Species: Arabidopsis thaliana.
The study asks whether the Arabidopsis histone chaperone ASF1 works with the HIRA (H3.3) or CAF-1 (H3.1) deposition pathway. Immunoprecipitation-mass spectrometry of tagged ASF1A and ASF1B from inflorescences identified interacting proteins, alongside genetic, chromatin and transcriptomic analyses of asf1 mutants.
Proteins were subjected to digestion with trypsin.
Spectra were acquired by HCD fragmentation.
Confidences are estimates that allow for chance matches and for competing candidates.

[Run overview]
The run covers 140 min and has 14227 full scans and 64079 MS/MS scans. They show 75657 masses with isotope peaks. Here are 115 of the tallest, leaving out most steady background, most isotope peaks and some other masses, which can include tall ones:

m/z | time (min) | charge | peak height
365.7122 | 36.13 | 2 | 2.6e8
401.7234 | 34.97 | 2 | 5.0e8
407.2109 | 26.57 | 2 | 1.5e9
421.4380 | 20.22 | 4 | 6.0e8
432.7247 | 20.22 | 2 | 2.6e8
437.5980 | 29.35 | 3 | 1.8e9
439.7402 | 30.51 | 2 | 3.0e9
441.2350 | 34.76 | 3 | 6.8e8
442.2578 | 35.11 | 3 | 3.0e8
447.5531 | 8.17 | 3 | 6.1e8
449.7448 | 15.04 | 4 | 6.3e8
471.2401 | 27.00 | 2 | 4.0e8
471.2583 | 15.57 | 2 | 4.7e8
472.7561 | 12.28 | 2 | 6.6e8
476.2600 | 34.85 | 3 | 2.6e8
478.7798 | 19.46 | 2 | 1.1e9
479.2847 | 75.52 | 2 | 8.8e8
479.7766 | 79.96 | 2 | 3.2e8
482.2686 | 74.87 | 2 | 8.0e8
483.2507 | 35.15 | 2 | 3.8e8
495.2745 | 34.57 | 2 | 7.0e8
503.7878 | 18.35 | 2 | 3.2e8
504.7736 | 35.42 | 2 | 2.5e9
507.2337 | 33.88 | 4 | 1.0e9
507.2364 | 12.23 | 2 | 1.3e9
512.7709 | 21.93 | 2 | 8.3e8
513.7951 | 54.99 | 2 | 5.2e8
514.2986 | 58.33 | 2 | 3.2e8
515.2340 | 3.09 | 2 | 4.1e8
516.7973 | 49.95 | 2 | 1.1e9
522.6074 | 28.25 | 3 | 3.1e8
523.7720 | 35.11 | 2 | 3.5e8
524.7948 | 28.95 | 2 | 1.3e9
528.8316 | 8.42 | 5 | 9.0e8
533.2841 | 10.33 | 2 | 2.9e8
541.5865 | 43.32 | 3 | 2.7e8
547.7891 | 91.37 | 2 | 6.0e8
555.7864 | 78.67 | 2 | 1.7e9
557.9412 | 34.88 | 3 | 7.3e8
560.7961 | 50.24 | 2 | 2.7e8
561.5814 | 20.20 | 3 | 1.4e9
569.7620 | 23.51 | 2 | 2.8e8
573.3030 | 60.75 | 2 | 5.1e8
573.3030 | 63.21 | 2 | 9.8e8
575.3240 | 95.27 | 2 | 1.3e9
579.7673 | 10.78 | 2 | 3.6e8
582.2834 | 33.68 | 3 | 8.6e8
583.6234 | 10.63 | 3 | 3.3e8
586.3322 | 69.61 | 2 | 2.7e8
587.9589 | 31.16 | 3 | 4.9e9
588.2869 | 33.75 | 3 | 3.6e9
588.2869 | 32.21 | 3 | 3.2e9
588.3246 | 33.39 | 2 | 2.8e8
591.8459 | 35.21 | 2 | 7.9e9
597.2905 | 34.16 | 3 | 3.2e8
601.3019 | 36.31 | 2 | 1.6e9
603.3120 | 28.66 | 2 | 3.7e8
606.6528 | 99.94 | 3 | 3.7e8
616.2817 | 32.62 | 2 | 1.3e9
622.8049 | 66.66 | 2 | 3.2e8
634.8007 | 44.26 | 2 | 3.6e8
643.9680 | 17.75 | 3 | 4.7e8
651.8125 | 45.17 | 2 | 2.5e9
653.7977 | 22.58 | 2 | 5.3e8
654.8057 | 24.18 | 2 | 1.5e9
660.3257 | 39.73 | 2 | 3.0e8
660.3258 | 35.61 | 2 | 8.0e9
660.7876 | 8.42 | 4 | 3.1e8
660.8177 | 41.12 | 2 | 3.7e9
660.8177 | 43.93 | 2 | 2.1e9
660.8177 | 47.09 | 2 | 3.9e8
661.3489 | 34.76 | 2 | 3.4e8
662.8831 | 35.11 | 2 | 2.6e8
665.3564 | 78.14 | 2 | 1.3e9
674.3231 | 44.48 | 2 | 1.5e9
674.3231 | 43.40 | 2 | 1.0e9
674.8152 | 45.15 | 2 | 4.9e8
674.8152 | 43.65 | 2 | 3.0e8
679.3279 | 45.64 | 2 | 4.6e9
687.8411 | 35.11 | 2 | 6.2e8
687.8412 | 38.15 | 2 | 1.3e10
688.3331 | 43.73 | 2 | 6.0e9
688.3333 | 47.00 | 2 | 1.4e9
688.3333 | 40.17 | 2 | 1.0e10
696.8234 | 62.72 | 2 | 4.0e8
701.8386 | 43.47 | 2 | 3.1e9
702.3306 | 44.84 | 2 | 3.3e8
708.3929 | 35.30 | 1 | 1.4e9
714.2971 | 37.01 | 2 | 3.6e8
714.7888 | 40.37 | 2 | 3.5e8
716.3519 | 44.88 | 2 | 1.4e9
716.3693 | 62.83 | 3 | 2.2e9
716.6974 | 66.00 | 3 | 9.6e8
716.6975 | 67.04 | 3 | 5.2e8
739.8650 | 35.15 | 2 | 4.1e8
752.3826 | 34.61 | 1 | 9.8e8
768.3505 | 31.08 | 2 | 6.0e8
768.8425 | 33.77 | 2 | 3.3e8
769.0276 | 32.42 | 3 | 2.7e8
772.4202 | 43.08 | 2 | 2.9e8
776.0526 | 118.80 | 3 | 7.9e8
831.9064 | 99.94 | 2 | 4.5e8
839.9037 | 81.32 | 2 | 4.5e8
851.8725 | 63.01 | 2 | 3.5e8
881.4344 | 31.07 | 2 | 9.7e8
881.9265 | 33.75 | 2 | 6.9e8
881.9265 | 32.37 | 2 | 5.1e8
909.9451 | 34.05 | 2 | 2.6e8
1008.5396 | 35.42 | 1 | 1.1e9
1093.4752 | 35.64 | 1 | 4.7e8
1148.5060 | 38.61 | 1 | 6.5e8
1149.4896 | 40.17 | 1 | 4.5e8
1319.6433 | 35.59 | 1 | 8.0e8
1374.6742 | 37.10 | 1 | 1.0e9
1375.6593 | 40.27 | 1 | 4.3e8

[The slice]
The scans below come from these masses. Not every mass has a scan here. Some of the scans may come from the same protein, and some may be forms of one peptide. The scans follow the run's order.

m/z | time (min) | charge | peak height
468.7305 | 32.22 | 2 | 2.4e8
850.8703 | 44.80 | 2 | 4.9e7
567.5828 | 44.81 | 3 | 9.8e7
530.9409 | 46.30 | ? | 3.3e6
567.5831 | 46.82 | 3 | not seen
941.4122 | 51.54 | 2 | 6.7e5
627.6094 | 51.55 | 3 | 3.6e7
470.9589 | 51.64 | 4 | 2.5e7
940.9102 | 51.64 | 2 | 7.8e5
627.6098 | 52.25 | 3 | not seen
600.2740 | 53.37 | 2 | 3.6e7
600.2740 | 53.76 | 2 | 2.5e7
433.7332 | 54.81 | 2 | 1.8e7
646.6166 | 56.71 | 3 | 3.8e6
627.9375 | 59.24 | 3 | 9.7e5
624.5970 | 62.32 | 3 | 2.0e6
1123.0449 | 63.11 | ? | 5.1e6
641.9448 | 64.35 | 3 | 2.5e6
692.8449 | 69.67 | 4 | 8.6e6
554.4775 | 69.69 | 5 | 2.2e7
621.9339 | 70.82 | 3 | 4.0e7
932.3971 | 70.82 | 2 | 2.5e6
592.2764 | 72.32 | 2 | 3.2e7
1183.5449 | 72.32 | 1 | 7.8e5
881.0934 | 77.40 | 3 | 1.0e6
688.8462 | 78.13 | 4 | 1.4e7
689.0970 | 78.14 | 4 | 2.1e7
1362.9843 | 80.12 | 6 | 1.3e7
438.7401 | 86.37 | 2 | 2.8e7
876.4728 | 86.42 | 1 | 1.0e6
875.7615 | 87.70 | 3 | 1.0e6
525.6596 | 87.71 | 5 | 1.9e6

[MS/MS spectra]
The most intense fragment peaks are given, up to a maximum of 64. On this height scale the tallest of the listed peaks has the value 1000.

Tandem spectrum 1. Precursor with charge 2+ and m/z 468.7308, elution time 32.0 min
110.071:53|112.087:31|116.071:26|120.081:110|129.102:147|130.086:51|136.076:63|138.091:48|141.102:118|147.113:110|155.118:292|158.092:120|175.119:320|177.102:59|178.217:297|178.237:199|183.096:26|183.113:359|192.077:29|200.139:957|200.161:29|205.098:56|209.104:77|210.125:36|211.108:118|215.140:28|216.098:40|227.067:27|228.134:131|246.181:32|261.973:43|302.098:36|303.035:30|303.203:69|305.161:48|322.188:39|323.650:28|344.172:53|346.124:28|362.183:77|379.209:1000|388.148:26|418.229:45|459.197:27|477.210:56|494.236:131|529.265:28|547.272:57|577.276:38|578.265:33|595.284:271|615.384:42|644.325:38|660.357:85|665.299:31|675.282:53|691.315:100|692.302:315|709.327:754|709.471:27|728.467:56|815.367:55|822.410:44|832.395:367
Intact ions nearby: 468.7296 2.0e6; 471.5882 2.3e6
Match: NLNTDGFR [0.99]
From: Beta-glucosidase 20 (BGLU20, Q84WV2)
Identified fragments:
y1+: 175.119
y2+: 322.188
y3+: 379.209
y4+: 494.236
y5+: 595.284
y6+: 709.327
y7+: 822.410
b2+: 228.134
y1-NH3+: 158.092
y2-NH3+: 305.161
y3-NH3+: 362.183
y4-NH3+: 477.210
y5-H2O+: 577.276
y6-H2O+: 691.315
y6-NH3+: 692.302
b2-H2O+: 210.125
b2-NH3+: 211.108
a2+: 200.139
int. GF-CO: 177.102
int. GF: 205.098
int. NT: 216.098
int. NTDG: 388.148
imm R-NH3: 112.087
imm F: 120.081
Probably mixed in: VKETDAVIEDGVK, charge 3, m/z 468.25; its peaks: y1+ 147.113, y2+ 246.181, y3+ 303.203, y4+ 418.229, y5+ 547.272, b6+ 644.325, y6+ 660.357

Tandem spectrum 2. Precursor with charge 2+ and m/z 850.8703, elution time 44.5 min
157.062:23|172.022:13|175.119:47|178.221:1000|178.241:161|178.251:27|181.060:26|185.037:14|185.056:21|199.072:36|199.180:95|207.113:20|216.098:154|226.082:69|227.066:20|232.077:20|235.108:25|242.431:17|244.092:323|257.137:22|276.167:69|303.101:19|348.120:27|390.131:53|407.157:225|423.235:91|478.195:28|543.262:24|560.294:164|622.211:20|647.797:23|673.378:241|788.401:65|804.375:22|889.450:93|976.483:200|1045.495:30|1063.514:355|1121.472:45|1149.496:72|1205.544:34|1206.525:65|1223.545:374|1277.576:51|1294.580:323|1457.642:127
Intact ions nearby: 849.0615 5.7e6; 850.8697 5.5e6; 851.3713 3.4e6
Match: NEYAC(cam)SSTDIHFTR [0.99]
From: Beta-glucosidase 20 (BGLU20, Q84WV2)
Identified fragments:
y1+: 175.119
y2+: 276.167
y3+: 423.235
y4+: 560.294
y5+: 673.378
y6+: 788.401
y7+: 889.450
y8+: 976.483
y9+: 1063.514
y10+: 1223.545
y11+: 1294.580
y11++: 647.797
y12+: 1457.642
b2+: 244.092
b3+: 407.157
b4+: 478.195
y4-NH3+: 543.262
y9-H2O+: 1045.495
y10-H2O+: 1205.544
y10-NH3+: 1206.525
b2-H2O+: 226.082
b2-NH3+: 227.066
b3-NH3+: 390.131
a2+: 216.098
int. YA-CO: 207.113
int. AC(cam): 232.077
int. YA: 235.108

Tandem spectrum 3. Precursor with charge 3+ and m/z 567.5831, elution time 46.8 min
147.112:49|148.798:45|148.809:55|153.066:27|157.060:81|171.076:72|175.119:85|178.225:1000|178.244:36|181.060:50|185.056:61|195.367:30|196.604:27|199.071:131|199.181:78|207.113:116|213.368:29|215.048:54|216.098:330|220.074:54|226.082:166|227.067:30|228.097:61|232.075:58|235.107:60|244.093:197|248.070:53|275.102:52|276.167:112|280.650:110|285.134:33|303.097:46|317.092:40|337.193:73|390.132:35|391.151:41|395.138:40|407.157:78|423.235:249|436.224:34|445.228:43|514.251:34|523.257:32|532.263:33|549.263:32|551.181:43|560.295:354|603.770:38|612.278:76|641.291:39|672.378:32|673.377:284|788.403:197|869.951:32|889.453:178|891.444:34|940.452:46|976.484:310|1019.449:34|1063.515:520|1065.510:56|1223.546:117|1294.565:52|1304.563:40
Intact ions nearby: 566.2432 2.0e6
Same neutral mass as scan 2, at another charge, but 2 min later. Recurring here: that scan's y3+, y4+, y5+, y6+, y7+, y8+, y9+ and y10+.
Match: NEYAC(cam)SSTDIHFTR [0.99]
From: Beta-glucosidase 20 (BGLU20, Q84WV2)
Identified fragments:
y1+: 175.119
y2+: 276.167
y3+: 423.235
y4+: 560.295
y4++: 280.650
y5+: 673.377
y5++: 337.193
y6+: 788.403
y7+: 889.453
y7++: 445.228
y8+: 976.484
y9+: 1063.515
y9++: 532.263
y10+: 1223.546
y10++: 612.278
b2+: 244.093
b3+: 407.157
y7-H2O++: 436.224
y9-H2O++: 523.257
y10-NH3++: 603.770
b2-H2O+: 226.082
b2-NH3+: 227.067
b3-NH3+: 390.132
a2+: 216.098
int. YA-CO: 207.113
int. C(cam)S-CO: 220.074
int. AC(cam): 232.075
int. YA: 235.107
int. C(cam)S: 248.070
int. HF: 285.134
int. YAC(cam): 395.138

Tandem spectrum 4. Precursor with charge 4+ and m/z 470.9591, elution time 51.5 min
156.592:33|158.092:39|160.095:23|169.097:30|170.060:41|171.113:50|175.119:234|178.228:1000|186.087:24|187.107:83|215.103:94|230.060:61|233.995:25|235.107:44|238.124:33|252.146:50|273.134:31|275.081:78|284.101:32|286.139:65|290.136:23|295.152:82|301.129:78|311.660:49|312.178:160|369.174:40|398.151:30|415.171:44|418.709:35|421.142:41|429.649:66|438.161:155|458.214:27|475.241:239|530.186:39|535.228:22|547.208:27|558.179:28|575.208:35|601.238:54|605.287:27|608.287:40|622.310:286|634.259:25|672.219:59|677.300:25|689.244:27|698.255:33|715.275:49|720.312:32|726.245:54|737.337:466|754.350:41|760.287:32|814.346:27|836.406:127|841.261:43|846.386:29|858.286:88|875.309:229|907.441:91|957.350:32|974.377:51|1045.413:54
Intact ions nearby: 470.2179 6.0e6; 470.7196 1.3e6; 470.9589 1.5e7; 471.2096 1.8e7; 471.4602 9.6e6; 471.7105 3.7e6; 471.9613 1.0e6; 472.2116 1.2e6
Match: C(cam)NYHNADVAVDFYHR [0.99]
From: Beta-glucosidase 20 (BGLU20, Q84WV2)
Identified fragments:
y1+: 175.119
y2+: 312.178
y2++: 156.592
y3+: 475.241
y3++: 238.124
y4+: 622.310
y4++: 311.660
y5+: 737.337
y5++: 369.174
y6+: 836.406
y6++: 418.709
y7+: 907.441
b2+: 275.081
b4+: 575.208
b5+: 689.244
b6+: 760.287
b7+: 875.309
b7++: 438.161
b8+: 974.377
b9+: 1045.413
y1-NH3+: 158.092
y2-NH3+: 295.152
y3-NH3+: 458.214
y4-NH3+: 605.287
y5-NH3+: 720.312
b4-NH3+: 558.179
b5-NH3+: 672.219
b7-NH3+: 858.286
b7-NH3++: 429.649
b8-NH3+: 957.350
a4+: 547.208
int. VA: 171.113
int. NA: 186.087
int. DV-CO: 187.107
int. DV: 215.103
int. YH-CO: 273.134
int. ADV: 286.139
int. YH: 301.129
int. NYH: 415.171

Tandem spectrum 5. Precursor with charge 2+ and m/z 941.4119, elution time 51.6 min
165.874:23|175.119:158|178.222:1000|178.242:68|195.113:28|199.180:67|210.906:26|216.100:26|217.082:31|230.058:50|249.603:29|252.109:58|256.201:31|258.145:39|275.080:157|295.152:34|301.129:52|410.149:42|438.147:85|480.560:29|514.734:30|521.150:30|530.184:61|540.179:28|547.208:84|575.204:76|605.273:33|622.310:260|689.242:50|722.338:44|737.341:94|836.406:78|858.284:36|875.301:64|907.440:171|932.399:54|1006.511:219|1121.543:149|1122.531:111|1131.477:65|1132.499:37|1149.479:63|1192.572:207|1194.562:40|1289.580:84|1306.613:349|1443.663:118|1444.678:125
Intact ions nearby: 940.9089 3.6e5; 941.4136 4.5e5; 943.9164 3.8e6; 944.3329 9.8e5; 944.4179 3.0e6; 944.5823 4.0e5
Match: C(cam)NYHNADVAVDFYHR isolated at M+1 [0.99]
From: Beta-glucosidase 20 (BGLU20, Q84WV2)
Identified fragments:
y1+: 175.119
y4+: 622.310
y5+: 737.341
y6+: 836.406
y7+: 907.440
y8+: 1006.511
y9+: 1121.543
y10+: 1192.572
y11+: 1306.613
y12+: 1443.663
y12++: 722.338
b2+: 275.080
b3+: 438.147
b4+: 575.204
b5+: 689.242
b7+: 875.301
y2-NH3+: 295.152
y4-NH3+: 605.273
y11-NH3+: 1289.580
b7-NH3+: 858.284
a3+: 410.149
a4+: 547.208
prec-NH3++: 932.399
int. HN: 252.109
int. YH: 301.129
y12+ M+1: 1444.678

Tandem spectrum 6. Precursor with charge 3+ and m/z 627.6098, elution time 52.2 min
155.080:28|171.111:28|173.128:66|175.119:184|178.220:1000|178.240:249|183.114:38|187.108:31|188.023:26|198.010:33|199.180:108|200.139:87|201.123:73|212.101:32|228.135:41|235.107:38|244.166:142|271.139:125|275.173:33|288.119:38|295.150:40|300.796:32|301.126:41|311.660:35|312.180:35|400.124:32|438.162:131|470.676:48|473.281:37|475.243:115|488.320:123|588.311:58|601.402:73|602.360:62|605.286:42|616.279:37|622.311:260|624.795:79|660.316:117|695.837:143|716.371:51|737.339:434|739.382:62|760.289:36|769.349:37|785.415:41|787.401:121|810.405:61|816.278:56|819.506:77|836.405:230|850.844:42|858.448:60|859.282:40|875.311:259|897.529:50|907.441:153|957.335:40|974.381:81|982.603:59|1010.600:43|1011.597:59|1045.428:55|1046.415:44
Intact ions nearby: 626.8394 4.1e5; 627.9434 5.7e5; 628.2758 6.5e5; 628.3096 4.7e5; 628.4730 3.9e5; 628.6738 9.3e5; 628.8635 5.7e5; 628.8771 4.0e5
Same neutral mass as scan 4, at another charge. The peaks in common include that scan's y1+, y2+, y3+, y4+, y4++, y5+, y6+ and y7+.
Match: C(cam)NYHNADVAVDFYHR [0.99]
From: Beta-glucosidase 20 (BGLU20, Q84WV2)
Identified fragments:
y1+: 175.119
y2+: 312.180
y3+: 475.243
y4+: 622.311
y4++: 311.660
y5+: 737.339
y6+: 836.405
y7+: 907.441
b6+: 760.289
b7+: 875.311
b7++: 438.162
b8+: 974.381
b9+: 1045.428
y2-NH3+: 295.150
y4-NH3+: 605.286

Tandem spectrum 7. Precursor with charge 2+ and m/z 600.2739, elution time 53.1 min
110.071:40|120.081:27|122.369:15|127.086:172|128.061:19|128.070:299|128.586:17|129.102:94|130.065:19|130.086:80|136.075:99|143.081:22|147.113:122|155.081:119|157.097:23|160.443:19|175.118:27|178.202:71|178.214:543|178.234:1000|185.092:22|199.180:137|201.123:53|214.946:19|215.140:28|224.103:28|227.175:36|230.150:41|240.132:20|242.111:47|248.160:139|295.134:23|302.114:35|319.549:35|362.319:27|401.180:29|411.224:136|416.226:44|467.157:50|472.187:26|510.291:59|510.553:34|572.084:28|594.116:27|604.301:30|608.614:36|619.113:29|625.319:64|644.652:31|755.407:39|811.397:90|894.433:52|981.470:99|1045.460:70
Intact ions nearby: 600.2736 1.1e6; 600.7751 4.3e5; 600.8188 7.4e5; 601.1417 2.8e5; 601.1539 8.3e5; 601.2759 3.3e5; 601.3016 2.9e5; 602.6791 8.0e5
Match: GPSM(ox)WDVYTK [0.99]
From: Beta-glucosidase 20 (BGLU20, Q84WV2)
Identified fragments:
y1+: 147.113
y2+: 248.160
y3+: 411.224
y4+: 510.291
y5+: 625.319
y6+: 811.397
y8+: 1045.460
b2+: 155.081
b3+: 242.111
y1-H2O+: 129.102
y1-NH3+: 130.086
y2-H2O+: 230.150
y7-CH4SO+: 894.433
y8-CH4SO+: 981.470
b3-H2O+: 224.103
a2+: 127.086
int. WDV: 401.180
imm Y: 136.075

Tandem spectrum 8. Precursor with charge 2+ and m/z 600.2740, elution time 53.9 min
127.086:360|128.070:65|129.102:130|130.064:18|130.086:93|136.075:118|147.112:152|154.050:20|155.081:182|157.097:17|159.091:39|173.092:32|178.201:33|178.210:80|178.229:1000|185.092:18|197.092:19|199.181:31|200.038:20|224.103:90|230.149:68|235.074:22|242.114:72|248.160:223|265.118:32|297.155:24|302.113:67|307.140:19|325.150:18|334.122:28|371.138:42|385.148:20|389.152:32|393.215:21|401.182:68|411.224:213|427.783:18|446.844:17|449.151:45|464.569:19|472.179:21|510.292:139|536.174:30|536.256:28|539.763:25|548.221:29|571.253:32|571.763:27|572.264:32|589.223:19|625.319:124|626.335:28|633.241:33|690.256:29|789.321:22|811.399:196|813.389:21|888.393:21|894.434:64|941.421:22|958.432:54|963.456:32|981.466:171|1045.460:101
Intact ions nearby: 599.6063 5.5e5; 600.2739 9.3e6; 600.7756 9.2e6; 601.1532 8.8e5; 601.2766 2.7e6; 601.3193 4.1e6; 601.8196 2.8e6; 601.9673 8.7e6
The same precursor as scan 7. Shared peaks include that scan's b3+, y1+, y2+, y3+, y4+, y5+, y6+ and y8+.
Match: GPSM(ox)WDVYTK [0.99]
From: Beta-glucosidase 20 (BGLU20, Q84WV2)
Identified fragments:
y1+: 147.112
y2+: 248.160
y3+: 411.224
y4+: 510.292
y5+: 625.319
y6+: 811.399
y7+: 958.432
y8+: 1045.460
y9++: 571.763
b2+: 155.081
b3+: 242.114
b4+: 389.152
b6+: 690.256
b7+: 789.321
y1-H2O+: 129.102
y1-NH3+: 130.086
y2-H2O+: 230.149
y3-H2O+: 393.215
y7-CH4SO+: 894.434
y8-CH4SO+: 981.466
y9-CH4SO++: 539.763
b3-H2O+: 224.103
b4-CH4SO+: 325.150
b4-H2O+: 371.138
b8-CH4SO+: 888.393
a2+: 127.086
int. PS-CO: 157.097
int. PS: 185.092
int. SM(ox): 235.074
int. YT: 265.118
int. WD: 302.113
int. M(ox)W: 334.122
int. WDV: 401.182
int. M(ox)WD: 449.151
int. M(ox)WDV: 548.221
imm Y: 136.075
imm W: 159.091
y9++ M+1: 572.264

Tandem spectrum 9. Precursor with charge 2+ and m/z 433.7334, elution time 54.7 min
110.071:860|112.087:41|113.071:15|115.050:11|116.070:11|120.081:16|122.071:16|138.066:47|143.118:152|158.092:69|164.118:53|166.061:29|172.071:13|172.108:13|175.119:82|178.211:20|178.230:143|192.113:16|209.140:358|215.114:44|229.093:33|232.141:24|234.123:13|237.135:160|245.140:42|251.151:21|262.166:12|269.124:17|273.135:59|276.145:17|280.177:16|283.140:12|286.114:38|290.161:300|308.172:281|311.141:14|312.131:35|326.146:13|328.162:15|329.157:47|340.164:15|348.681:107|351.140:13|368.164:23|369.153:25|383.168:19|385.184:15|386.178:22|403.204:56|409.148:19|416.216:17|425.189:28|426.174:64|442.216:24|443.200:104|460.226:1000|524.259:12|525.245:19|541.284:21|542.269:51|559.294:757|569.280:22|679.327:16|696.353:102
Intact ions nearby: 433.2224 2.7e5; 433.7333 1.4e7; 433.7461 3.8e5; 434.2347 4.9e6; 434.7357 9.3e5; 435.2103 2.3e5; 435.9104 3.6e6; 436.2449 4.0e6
Match: unidentified

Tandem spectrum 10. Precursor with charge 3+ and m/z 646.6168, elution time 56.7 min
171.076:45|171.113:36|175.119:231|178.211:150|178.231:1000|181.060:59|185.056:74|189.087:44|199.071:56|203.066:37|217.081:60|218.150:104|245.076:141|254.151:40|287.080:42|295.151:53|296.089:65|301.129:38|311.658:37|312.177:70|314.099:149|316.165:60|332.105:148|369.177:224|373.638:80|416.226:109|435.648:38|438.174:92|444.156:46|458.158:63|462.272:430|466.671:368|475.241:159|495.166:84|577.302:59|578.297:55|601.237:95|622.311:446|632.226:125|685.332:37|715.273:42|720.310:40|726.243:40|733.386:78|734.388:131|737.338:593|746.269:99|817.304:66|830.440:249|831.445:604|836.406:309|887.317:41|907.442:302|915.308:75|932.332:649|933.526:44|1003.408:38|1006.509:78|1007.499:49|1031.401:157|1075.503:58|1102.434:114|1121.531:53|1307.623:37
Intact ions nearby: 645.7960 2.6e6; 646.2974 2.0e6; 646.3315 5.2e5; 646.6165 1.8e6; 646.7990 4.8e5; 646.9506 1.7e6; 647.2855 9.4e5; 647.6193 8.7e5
Against scan 6, this peptide measures about 57.02 Da heavier. Recurring here: that scan's y1+, y2+, y3+, y4+, y4++, y5+, y6+ and y7+. Moved by the same mass, divided by the ion's charge: scan 6's b6+ to 817.304, b7+ to 932.332, b7++ to 466.671, b8+ to 1031.401, b9+ to 1102.434.
Match: (cam)-C(cam)NYHNADVAVDFYHR [0.75]; none of these [0.25]
From: Beta-glucosidase 20 (BGLU20, Q84WV2), if the peptide is right
Identified fragments:
y1+: 175.119
y2+: 312.177
y3+: 475.241
y4+: 622.311
y4++: 311.658
y5+: 737.338
y6+: 836.406
y7+: 907.442
y8+: 1006.509
y9+: 1121.531
b2+: 332.105
b3+: 495.166
b4+: 632.226
b5+: 746.269
b5++: 373.638
b6+: 817.304
b7+: 932.332
b7++: 466.671
b8+: 1031.401
b9+: 1102.434
y2-NH3+: 295.151
y5-NH3+: 720.310
b7-NH3+: 915.308
b7-NH3++: 458.158
a8+: 1003.408
int. VA: 171.113
int. YH: 301.129
int. HNAD: 438.174

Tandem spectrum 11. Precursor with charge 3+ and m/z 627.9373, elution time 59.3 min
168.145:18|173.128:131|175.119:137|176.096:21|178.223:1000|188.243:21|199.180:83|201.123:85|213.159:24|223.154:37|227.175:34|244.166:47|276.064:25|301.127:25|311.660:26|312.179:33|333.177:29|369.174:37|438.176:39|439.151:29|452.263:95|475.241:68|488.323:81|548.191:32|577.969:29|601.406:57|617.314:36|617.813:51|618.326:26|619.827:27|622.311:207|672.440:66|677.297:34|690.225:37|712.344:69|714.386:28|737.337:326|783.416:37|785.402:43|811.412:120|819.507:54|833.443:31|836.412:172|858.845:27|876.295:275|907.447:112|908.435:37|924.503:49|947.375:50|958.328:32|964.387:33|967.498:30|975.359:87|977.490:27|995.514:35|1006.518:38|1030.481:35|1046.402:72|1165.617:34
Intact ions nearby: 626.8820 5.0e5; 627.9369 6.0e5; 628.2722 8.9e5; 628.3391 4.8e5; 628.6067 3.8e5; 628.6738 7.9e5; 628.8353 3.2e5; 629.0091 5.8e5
Compared with scan 6, this peptide measures about 0.98 Da heavier. Recurring here: that scan's y1+, y2+, y3+, y4+, y4++, y5+, y6+ and y7+. Moved by the same mass: that scan's b7+ to 876.295, b8+ to 975.359, b9+ to 1046.402.
Match: C(cam)N(deam)YHNADVAVDFYHR [0.90]; C(cam)NYHN(deam)ADVAVDFYHR [0.10]
From: Beta-glucosidase 20 (BGLU20, Q84WV2)
Identified fragments (first sequence):
y1+: 175.119
y2+: 312.179
y3+: 475.241
y4+: 622.311
y4++: 311.660
y5+: 737.337
y5++: 369.174
y6+: 836.412
y7+: 907.447
y8+: 1006.518
b2+: 276.064
b5+: 690.225
b7+: 876.295
b8+: 975.359
b9+: 1046.402
b8-NH3+: 958.328
a8+: 947.375
int. HNAD: 438.176

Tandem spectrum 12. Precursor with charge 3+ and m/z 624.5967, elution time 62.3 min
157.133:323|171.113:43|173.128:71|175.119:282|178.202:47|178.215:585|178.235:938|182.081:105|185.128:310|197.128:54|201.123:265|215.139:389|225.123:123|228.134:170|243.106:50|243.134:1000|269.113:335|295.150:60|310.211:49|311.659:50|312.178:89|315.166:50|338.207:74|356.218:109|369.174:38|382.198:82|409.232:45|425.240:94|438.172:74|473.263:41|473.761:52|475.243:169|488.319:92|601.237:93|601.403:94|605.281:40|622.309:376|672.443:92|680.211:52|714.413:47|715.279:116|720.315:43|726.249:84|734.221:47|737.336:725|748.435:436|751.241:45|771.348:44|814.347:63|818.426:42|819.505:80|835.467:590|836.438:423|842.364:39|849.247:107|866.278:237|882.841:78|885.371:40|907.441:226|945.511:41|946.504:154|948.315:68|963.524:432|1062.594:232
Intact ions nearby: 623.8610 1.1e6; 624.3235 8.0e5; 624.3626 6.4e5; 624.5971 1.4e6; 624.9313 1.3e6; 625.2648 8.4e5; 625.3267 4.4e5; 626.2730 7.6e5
Compared with scan 4, this peptide measures about 9.04 Da lighter. The peaks in common include scan 4's y1+, y2+, y3+, y4+, y4++, y5+, y5++ and y7+. Moved by the same mass: that scan's b5+ to 680.211, b6+ to 751.241, b7+ to 866.278.
Match: C(triox)NYHNADVAVDFYHR [0.80]; none of these [0.20]
From: Beta-glucosidase 20 (BGLU20, Q84WV2), if the peptide is right
Identified fragments:
y1+: 175.119
y2+: 312.178
y3+: 475.243
y4+: 622.309
y4++: 311.659
y5+: 737.336
y5++: 369.174
y7+: 907.441
b5+: 680.211
b6+: 751.241
b7+: 866.278
y2-NH3+: 295.150
y4-NH3+: 605.281
y5-NH3+: 720.315
b6-NH3+: 734.221
b7-NH3+: 849.247
b8-NH3+: 948.315
int. HNAD: 438.172

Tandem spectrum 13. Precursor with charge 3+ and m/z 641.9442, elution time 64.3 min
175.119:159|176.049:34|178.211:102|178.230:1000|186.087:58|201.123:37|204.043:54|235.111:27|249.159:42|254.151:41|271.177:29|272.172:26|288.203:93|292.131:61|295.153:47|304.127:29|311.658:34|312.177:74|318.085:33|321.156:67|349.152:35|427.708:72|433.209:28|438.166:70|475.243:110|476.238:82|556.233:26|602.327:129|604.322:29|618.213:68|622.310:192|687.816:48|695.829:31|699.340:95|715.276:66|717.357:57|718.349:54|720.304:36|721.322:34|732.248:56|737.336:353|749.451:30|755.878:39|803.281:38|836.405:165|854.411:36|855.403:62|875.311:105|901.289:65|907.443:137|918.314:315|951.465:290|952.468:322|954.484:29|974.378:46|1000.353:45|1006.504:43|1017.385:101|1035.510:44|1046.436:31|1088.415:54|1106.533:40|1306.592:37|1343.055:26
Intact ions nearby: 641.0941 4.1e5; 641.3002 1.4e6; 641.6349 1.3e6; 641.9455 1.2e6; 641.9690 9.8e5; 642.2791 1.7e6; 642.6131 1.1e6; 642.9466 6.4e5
Against scan 6, this peptide measures about 43.00 Da heavier. Shared peaks include scan 6's y1+, y2+, y3+, y4+, y4++, y5+, y6+ and y7+. Moved by the same mass: that scan's b6+ to 803.281, b7+ to 918.314, b8+ to 1017.385, b9+ to 1088.415.
Match: (carb)-C(cam)NYHNADVAVDFYHR [0.90]
From: Beta-glucosidase 20 (BGLU20, Q84WV2)
Identified fragments:
y1+: 175.119
y2+: 312.177
y3+: 475.243
y4+: 622.310
y4++: 311.658
y5+: 737.336
y6+: 836.405
y7+: 907.443
y8+: 1006.504
y11+: 1306.592
b1+: 204.043
b2+: 318.085
b4+: 618.213
b5+: 732.248
b6+: 803.281
b7+: 918.314
b8+: 1017.385
b9+: 1088.415
y2-NH3+: 295.153
y5-NH3+: 720.304
b7-NH3+: 901.289
b8-NH3+: 1000.353
a1+: 176.049
int. AVDF: 433.209

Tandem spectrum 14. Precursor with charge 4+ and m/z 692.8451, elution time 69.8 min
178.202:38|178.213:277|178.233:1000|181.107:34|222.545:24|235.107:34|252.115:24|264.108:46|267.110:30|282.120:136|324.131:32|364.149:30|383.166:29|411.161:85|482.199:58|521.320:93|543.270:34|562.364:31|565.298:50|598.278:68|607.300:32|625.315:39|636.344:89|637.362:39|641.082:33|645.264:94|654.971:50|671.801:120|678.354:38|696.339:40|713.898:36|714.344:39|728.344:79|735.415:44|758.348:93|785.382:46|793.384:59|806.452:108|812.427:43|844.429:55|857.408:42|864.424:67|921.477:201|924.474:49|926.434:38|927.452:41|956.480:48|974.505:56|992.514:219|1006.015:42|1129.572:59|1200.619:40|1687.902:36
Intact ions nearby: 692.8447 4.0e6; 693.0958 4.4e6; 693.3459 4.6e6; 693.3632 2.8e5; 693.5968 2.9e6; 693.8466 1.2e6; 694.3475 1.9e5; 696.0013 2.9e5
Match: SGHEAYIVSHNM(ox)LLAHADAVDAFRK [0.99]
From: Beta-glucosidase 20 (BGLU20, Q84WV2)
Identified fragments:
y4+: 521.320
y5+: 636.344
y6+: 735.415
y7+: 806.452
y8+: 921.477
y9+: 992.514
y10+: 1129.572
y10++: 565.298
y11+: 1200.619
y13++: 713.898
y15++: 844.429
y17++: 956.480
y18++: 1006.015
b3+: 282.120
b4+: 411.161
b5+: 482.199
b6+: 645.264
b7+: 758.348
b8+: 857.408
b11++: 598.278
b12++: 671.801
b13++: 728.344
b18+++: 654.971
y9-H2O+: 974.505
y17-CH4SO++: 924.474
b3-H2O+: 264.108
b9-H2O+: 926.434
a4+: 383.166
int. AY: 235.107
int. HE: 267.110
int. GHE: 324.131
int. EAY: 364.149

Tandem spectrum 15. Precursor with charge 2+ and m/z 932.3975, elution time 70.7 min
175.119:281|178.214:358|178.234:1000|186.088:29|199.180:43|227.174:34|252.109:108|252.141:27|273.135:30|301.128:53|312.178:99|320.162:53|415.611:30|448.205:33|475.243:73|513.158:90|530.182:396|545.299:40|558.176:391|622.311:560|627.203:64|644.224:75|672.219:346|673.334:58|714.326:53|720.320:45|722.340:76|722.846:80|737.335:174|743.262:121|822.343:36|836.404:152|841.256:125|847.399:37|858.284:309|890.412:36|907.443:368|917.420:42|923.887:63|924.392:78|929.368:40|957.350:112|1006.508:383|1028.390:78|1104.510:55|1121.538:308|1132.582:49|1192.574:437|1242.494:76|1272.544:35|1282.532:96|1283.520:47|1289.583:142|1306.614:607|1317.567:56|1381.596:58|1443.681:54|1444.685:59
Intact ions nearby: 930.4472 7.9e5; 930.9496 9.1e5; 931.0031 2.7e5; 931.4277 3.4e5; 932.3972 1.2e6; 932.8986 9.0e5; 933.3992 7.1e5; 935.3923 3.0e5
Relative to scan 4, the neutral mass is about 17.03 Da lighter. The peaks in common include that scan's y1+, y2+, y3+, y4+, y5+, y6+ and y7+. Moved by the same mass: that scan's b4+ to 558.176, b5+ to 672.219, b6+ to 743.262, b7+ to 858.284, b8+ to 957.350.
Match: C(cam)N(-nh3)YHNADVAVDFYHR [0.75]; none of these [0.25]
From: Beta-glucosidase 20 (BGLU20, Q84WV2), if the peptide is right
Identified fragments:
y1+: 175.119
y2+: 312.178
y3+: 475.243
y4+: 622.311
y5+: 737.335
y6+: 836.404
y7+: 907.443
y8+: 1006.508
y9+: 1121.538
y10+: 1192.574
y11+: 1306.614
y12+: 1443.681
y12++: 722.340
b4+: 558.176
b5+: 672.219
b6+: 743.262
b7+: 858.284
b8+: 957.350
b9+: 1028.390
b11+: 1242.494
y7-NH3+: 890.412
y9-NH3+: 1104.510
y11-NH3+: 1289.583
b7-NH3+: 841.256
a4+: 530.182
a5+: 644.224
prec-NH3++: 923.887
int. NA: 186.088
int. HN: 252.109
int. YH-CO: 273.135
int. YH: 301.128
y12++ M+1: 722.846
prec-NH3++ M+1: 924.392
y12+ M+1: 1444.685

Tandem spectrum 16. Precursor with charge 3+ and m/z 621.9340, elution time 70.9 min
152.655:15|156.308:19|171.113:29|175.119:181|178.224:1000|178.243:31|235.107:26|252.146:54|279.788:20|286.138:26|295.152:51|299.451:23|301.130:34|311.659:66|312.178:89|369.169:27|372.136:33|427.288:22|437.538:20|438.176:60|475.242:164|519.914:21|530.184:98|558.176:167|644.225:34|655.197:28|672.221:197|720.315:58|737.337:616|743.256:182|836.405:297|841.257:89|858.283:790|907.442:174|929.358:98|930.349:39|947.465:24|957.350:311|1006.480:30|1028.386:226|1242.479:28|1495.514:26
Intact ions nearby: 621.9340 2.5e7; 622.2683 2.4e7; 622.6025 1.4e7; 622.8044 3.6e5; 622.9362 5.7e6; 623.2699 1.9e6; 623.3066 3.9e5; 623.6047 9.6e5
Relative to scan 4, this peptide measures about 17.03 Da lighter. Recurring here: that scan's y1+, y2+, y3+, y4++, y5+, y5++, y6+ and y7+. Moved by the same mass: that scan's b4+ to 558.176, b5+ to 672.221, b6+ to 743.256, b7+ to 858.283, b8+ to 957.350.
Match: C(cam)N(-nh3)YHNADVAVDFYHR [0.65]; C(cam)NYHN(-nh3)ADVAVDFYHR [0.05]; none of these [0.30]
From: Beta-glucosidase 20 (BGLU20, Q84WV2), if the peptide is right
Identified fragments (first sequence):
y1+: 175.119
y2+: 312.178
y3+: 475.242
y4++: 311.659
y5+: 737.337
y5++: 369.169
y6+: 836.405
y7+: 907.442
b4+: 558.176
b5+: 672.221
b6+: 743.256
b6++: 372.136
b7+: 858.283
b8+: 957.350
b9+: 1028.386
b11+: 1242.479
y2-NH3+: 295.152
y5-NH3+: 720.315
b5-NH3+: 655.197
b7-NH3+: 841.257
a4+: 530.184
a5+: 644.225
a8+: 929.358
int. VA: 171.113
int. ADV: 286.138
int. YH: 301.130
int. HNAD: 438.176

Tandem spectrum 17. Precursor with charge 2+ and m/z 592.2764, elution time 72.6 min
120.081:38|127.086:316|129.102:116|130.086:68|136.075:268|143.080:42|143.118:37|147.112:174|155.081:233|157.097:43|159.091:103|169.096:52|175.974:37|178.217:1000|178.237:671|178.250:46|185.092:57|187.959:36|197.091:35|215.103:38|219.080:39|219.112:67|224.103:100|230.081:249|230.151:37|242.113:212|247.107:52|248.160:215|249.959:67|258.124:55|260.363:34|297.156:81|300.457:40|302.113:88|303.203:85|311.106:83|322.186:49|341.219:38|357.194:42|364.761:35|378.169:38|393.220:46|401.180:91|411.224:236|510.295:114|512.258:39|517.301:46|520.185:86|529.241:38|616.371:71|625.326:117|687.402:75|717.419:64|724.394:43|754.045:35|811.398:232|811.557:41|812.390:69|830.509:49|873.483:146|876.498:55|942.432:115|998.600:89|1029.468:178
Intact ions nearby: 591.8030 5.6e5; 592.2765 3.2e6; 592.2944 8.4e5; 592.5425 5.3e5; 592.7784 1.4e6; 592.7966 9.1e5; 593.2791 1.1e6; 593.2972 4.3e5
Against scan 7, this peptide measures about 16.00 Da lighter. Recurring here: that scan's b2+, b3+, y1+, y2+, y3+, y4+, y5+ and y6+. Moved by the same mass: scan 7's y8+ to 1029.468.
Match: GPSMWDVYTK [0.99]
From: Beta-glucosidase 20 (BGLU20, Q84WV2)
Identified fragments:
y1+: 147.112
y2+: 248.160
y3+: 411.224
y4+: 510.295
y5+: 625.326
y6+: 811.398
y7+: 942.432
y8+: 1029.468
b2+: 155.081
b3+: 242.113
y1-H2O+: 129.102
y1-NH3+: 130.086
y2-H2O+: 230.151
b3-H2O+: 224.103
a2+: 127.086
int. WDV: 401.180
int. SMWD: 520.185
imm Y: 136.075
imm W: 159.091
Probably mixed in: YM(ox)WAVVDGVK, charge 2, m/z 592.29; its peaks: y3+ 303.203, b2+ 311.106, y5+ 517.301, y7+ 687.402, y8+ 873.483

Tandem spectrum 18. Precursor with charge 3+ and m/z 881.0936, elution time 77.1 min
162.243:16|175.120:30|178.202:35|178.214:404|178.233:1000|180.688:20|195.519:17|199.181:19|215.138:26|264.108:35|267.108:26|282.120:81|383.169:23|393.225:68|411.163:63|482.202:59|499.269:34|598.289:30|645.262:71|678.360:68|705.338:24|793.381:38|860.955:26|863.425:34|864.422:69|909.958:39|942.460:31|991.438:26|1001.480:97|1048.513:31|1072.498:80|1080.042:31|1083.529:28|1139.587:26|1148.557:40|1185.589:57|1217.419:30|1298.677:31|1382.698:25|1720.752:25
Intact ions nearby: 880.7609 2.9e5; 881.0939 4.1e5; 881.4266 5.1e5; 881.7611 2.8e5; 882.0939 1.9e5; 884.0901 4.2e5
Match: SGHEAYIVSHNM(ox)LLAHADAVDAFR isolated at M+1 [0.99]
From: Beta-glucosidase 20 (BGLU20, Q84WV2)
Identified fragments:
y1+: 175.120
y3+: 393.225
y6+: 678.360
y7+: 793.381
y8+: 864.422
y9+: 1001.480
y11+: 1185.589
y12+: 1298.677
y19++: 1080.042
b3+: 282.120
b4+: 411.163
b5+: 482.202
b6+: 645.262
b11++: 598.289
b3-H2O+: 264.108
a4+: 383.169

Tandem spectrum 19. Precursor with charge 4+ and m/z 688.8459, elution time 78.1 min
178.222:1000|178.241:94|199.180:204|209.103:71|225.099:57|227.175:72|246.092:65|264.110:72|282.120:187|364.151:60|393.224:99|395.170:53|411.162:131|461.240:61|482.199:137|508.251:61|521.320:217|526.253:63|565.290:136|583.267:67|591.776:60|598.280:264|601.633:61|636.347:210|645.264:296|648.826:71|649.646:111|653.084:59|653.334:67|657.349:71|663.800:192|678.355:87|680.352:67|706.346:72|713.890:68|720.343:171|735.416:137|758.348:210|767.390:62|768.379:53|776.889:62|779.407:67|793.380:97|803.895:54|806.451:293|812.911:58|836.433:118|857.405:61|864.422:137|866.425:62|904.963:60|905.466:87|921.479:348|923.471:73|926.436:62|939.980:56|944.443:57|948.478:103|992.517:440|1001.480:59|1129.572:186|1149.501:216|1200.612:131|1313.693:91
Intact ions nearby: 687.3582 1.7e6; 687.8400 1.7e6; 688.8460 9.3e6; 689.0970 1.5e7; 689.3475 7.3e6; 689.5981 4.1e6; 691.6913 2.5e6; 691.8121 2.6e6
Compared with scan 14, this peptide measures about 16.00 Da lighter. Recurring here: that scan's y6+, y7+, y8+, y9+, y10+, y10++, y11+ and y13++. Moved by the same mass, divided by the ion's charge: scan 14's b12++ to 663.800, b13++ to 720.343, b18+++ to 649.646, y15++ to 836.433, y17++ to 948.478.
Match: SGHEAYIVSHNMLLAHADAVDAFRK [0.99]
From: Beta-glucosidase 20 (BGLU20, Q84WV2)
Identified fragments:
y4+: 521.320
y5+: 636.347
y6+: 735.416
y7+: 806.451
y8+: 921.479
y8++: 461.240
y9+: 992.517
y10+: 1129.572
y10++: 565.290
y11+: 1200.612
y12+: 1313.693
y12++: 657.349
y13++: 713.890
y14++: 779.407
y15++: 836.433
y16++: 904.963
y17++: 948.478
b3+: 282.120
b4+: 411.162
b5+: 482.199
b6+: 645.264
b7+: 758.348
b8+: 857.405
b9+: 944.443
b11++: 598.280
b12++: 663.800
b13++: 720.343
b14++: 776.889
b18+++: 649.646
b20+++: 706.346
y17-NH3++: 939.980
b3-H2O+: 264.110
b9-H2O+: 926.436
b15-NH3++: 803.895
int. LL-CO: 199.180
int. AH: 209.103
int. SH: 225.099
int. LL: 227.175
int. NM: 246.092
int. EAY: 364.151
int. LAHA: 393.224
int. GHEA: 395.170
y16++ M+1: 905.466

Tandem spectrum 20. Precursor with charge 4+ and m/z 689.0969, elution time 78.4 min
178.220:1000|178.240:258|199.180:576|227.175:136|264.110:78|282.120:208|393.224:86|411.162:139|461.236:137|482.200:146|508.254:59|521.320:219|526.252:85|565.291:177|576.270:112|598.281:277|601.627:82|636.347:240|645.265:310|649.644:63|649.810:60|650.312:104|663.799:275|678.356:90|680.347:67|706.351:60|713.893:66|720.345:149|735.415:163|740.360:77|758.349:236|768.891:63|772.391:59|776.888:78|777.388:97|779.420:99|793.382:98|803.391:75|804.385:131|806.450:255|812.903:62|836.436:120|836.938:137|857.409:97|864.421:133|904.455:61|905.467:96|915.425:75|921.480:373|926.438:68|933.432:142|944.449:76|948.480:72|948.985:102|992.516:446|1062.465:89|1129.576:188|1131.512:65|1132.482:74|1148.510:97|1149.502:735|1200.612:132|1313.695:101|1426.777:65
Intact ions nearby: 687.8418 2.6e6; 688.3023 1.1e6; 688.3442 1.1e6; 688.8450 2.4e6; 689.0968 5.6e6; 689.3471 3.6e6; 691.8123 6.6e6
Match: SGHEAYIVSHNMLLAHADAVDAFRK isolated at M+1 [0.99]
From: Beta-glucosidase 20 (BGLU20, Q84WV2)
Identified fragments:
y4+: 521.320
y5+: 636.347
y6+: 735.415
y7+: 806.450
y8+: 921.480
y9+: 992.516
y10+: 1129.576
y10++: 565.291
y11+: 1200.612
y12+: 1313.695
y13+: 1426.777
y13++: 713.893
y14++: 779.420
y15++: 836.436
y17++: 948.480
b3+: 282.120
b4+: 411.162
b5+: 482.200
b6+: 645.265
b7+: 758.349
b8+: 857.409
b9+: 944.449
b11++: 598.281
b12++: 663.799
b13++: 720.345
b14++: 776.888
b18+++: 649.644
b20+++: 706.351
y8-NH3+: 904.455
b3-H2O+: 264.110
b9-H2O+: 926.438
b15-H2O++: 803.391
int. LL-CO: 199.180
int. LL: 227.175
int. LAHA: 393.224
b14++ M+1: 777.388
y15++ M+1: 836.938
y17++ M+1: 948.985

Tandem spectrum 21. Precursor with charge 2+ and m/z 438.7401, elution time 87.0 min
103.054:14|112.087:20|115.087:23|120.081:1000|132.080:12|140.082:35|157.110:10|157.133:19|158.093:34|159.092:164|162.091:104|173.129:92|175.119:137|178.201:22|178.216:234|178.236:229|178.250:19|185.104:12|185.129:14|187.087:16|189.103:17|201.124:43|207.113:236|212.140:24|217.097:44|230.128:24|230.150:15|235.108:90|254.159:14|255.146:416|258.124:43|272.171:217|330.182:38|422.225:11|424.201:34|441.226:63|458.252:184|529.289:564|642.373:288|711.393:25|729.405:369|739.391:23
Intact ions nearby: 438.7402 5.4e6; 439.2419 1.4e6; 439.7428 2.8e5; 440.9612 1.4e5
Match: FSIAWPR [0.99]
From: Beta-glucosidase 20 (BGLU20, Q84WV2)
Identified fragments:
y1+: 175.119
y2+: 272.171
y3+: 458.252
y4+: 529.289
y5+: 642.373
y6+: 729.405
b2+: 235.108
y1-H2O+: 157.110
y1-NH3+: 158.093
y2-NH3+: 255.146
y3-NH3+: 441.226
y6-H2O+: 711.393
b2-H2O+: 217.097
b3-H2O+: 330.182
a2+: 207.113
int. IA-CO: 157.133
int. SI-CO: 173.129
int. IA: 185.129
int. SI: 201.124
int. AW-CO: 230.128
int. AW: 258.124
imm R-NH3: 112.087
imm F: 120.081
imm W: 159.092

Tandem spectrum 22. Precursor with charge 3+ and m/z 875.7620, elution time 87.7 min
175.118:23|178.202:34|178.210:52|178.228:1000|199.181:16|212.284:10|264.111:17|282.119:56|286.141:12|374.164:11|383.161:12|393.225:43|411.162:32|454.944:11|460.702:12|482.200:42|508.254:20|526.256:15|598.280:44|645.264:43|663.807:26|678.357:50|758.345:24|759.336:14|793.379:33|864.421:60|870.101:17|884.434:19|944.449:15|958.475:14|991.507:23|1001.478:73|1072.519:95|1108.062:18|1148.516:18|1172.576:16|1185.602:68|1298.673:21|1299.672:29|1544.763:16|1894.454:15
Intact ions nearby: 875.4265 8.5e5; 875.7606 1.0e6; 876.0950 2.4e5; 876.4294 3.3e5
Match: SGHEAYIVSHNMLLAHADAVDAFR isolated at M+1 [0.99]
From: Beta-glucosidase 20 (BGLU20, Q84WV2)
Identified fragments:
y1+: 175.118
y3+: 393.225
y4+: 508.254
y6+: 678.357
y7+: 793.379
y8+: 864.421
y9+: 1001.478
y10+: 1072.519
y11+: 1185.602
y12+: 1298.673
y16++: 884.434
b3+: 282.119
b4+: 411.162
b5+: 482.200
b6+: 645.264
b7+: 758.345
b9+: 944.449
b11++: 598.280
b3-H2O+: 264.111
int. DAV: 286.141
y12+ M+1: 1299.672

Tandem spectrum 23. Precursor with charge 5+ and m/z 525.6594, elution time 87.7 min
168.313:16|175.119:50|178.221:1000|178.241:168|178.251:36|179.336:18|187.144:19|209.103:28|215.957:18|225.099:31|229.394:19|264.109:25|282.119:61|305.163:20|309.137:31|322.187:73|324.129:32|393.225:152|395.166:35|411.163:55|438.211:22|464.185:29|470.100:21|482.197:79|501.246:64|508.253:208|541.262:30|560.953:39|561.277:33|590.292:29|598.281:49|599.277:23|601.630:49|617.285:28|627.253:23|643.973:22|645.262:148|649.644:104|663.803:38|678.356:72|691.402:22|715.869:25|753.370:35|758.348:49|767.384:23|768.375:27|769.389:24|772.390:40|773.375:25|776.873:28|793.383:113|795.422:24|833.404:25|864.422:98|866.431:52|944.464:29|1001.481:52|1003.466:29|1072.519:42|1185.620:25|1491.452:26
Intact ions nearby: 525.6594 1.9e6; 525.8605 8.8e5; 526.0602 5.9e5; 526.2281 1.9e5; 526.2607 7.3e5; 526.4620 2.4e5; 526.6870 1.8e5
Relative to scan 19, this peptide measures about 128.09 Da lighter. The peaks in common include that scan's b5+, b6+, b7+, b9+, b11++, b12++, b14++ and b18+++. Shifted by that mass: that scan's y4+ to 393.225 (y3+ here), y5+ to 508.253 (y4+ here), y7+ to 678.356 (y6+ here), y8+ to 793.383 (y7+ here), y9+ to 864.422 (y8+ here).
Match: SGHEAYIVSHNMLLAHADAVDAFR [0.99]
From: Beta-glucosidase 20 (BGLU20, Q84WV2)
Identified fragments:
y1+: 175.119
y2+: 322.187
y3+: 393.225
y4+: 508.253
y6+: 678.356
y7+: 793.383
y8+: 864.422
y9+: 1001.481
y9++: 501.246
y10+: 1072.519
y11+: 1185.620
y14++: 772.390
y15+++: 560.953
b3+: 282.119
b4+: 411.163
b5+: 482.197
b6+: 645.262
b7+: 758.348
b9+: 944.464
b10++: 541.262
b11++: 598.281
b12++: 663.803
b14++: 776.873
b18+++: 649.644
b22+++: 768.375
y2-NH3+: 305.163
y5-NH3+: 590.292
b3-H2O+: 264.109
b5-H2O+: 464.185
b6-H2O+: 627.253
int. AH: 209.103
int. SH: 225.099
int. GHE: 324.129
int. GHEA: 395.166
int. VSHN: 438.211

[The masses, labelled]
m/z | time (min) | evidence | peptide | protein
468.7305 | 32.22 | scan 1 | NLNTDGFR | BGLU20
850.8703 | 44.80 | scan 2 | NEYAC(cam)SSTDIHFTR | BGLU20
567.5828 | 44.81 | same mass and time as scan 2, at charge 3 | NEYAC(cam)SSTDIHFTR | BGLU20
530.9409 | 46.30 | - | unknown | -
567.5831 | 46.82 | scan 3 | NEYAC(cam)SSTDIHFTR | BGLU20
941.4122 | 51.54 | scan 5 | C(cam)NYHNADVAVDFYHR isolated at M+1 | BGLU20
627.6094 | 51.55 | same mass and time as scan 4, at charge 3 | C(cam)NYHNADVAVDFYHR | BGLU20
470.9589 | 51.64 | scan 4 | C(cam)NYHNADVAVDFYHR | BGLU20
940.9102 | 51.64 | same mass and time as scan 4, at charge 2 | C(cam)NYHNADVAVDFYHR | BGLU20
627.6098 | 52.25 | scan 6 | C(cam)NYHNADVAVDFYHR | BGLU20
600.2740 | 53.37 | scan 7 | GPSM(ox)WDVYTK | BGLU20
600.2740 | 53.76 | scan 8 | GPSM(ox)WDVYTK | BGLU20
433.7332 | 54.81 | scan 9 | unknown | -
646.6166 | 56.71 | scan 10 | (cam)-C(cam)NYHNADVAVDFYHR (uncertain) | BGLU20, if the peptide is right
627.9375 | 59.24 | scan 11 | C(cam)N(deam)YHNADVAVDFYHR (site uncertain) | BGLU20
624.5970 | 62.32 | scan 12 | C(triox)NYHNADVAVDFYHR (uncertain) | BGLU20, if the peptide is right
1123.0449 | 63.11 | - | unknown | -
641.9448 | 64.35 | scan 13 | (carb)-C(cam)NYHNADVAVDFYHR | BGLU20
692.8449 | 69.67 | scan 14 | SGHEAYIVSHNM(ox)LLAHADAVDAFRK | BGLU20
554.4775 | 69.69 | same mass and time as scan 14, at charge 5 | SGHEAYIVSHNM(ox)LLAHADAVDAFRK | BGLU20
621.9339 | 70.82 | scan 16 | C(cam)N(-nh3)YHNADVAVDFYHR (uncertain) | BGLU20, if the peptide is right
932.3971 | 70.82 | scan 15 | C(cam)N(-nh3)YHNADVAVDFYHR (uncertain) | BGLU20, if the peptide is right
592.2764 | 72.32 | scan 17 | GPSMWDVYTK | BGLU20
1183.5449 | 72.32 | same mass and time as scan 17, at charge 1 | GPSMWDVYTK | BGLU20
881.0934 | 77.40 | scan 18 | SGHEAYIVSHNM(ox)LLAHADAVDAFR isolated at M+1 | BGLU20
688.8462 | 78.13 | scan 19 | SGHEAYIVSHNMLLAHADAVDAFRK | BGLU20
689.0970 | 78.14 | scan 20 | SGHEAYIVSHNMLLAHADAVDAFRK isolated at M+1 | BGLU20
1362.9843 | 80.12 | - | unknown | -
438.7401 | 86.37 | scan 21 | FSIAWPR | BGLU20
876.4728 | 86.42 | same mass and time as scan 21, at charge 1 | FSIAWPR | BGLU20
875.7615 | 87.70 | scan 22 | SGHEAYIVSHNMLLAHADAVDAFR isolated at M+1 | BGLU20
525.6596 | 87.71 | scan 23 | SGHEAYIVSHNMLLAHADAVDAFR | BGLU20

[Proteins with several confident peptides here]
- Scans 1, 2, 3, 4, 5, 6, 7, 8, 11, 13, 14, 17, 18, 19, 20, 21, 22 and 23: 7 peptides of Beta-glucosidase 20 (BGLU20, Q84WV2). These scans cover residues 26-39, 67-76, 82-96, 106-120 and 240-264 of its 535 residues. Scans 10, 12, 15 and 16 may belong here too.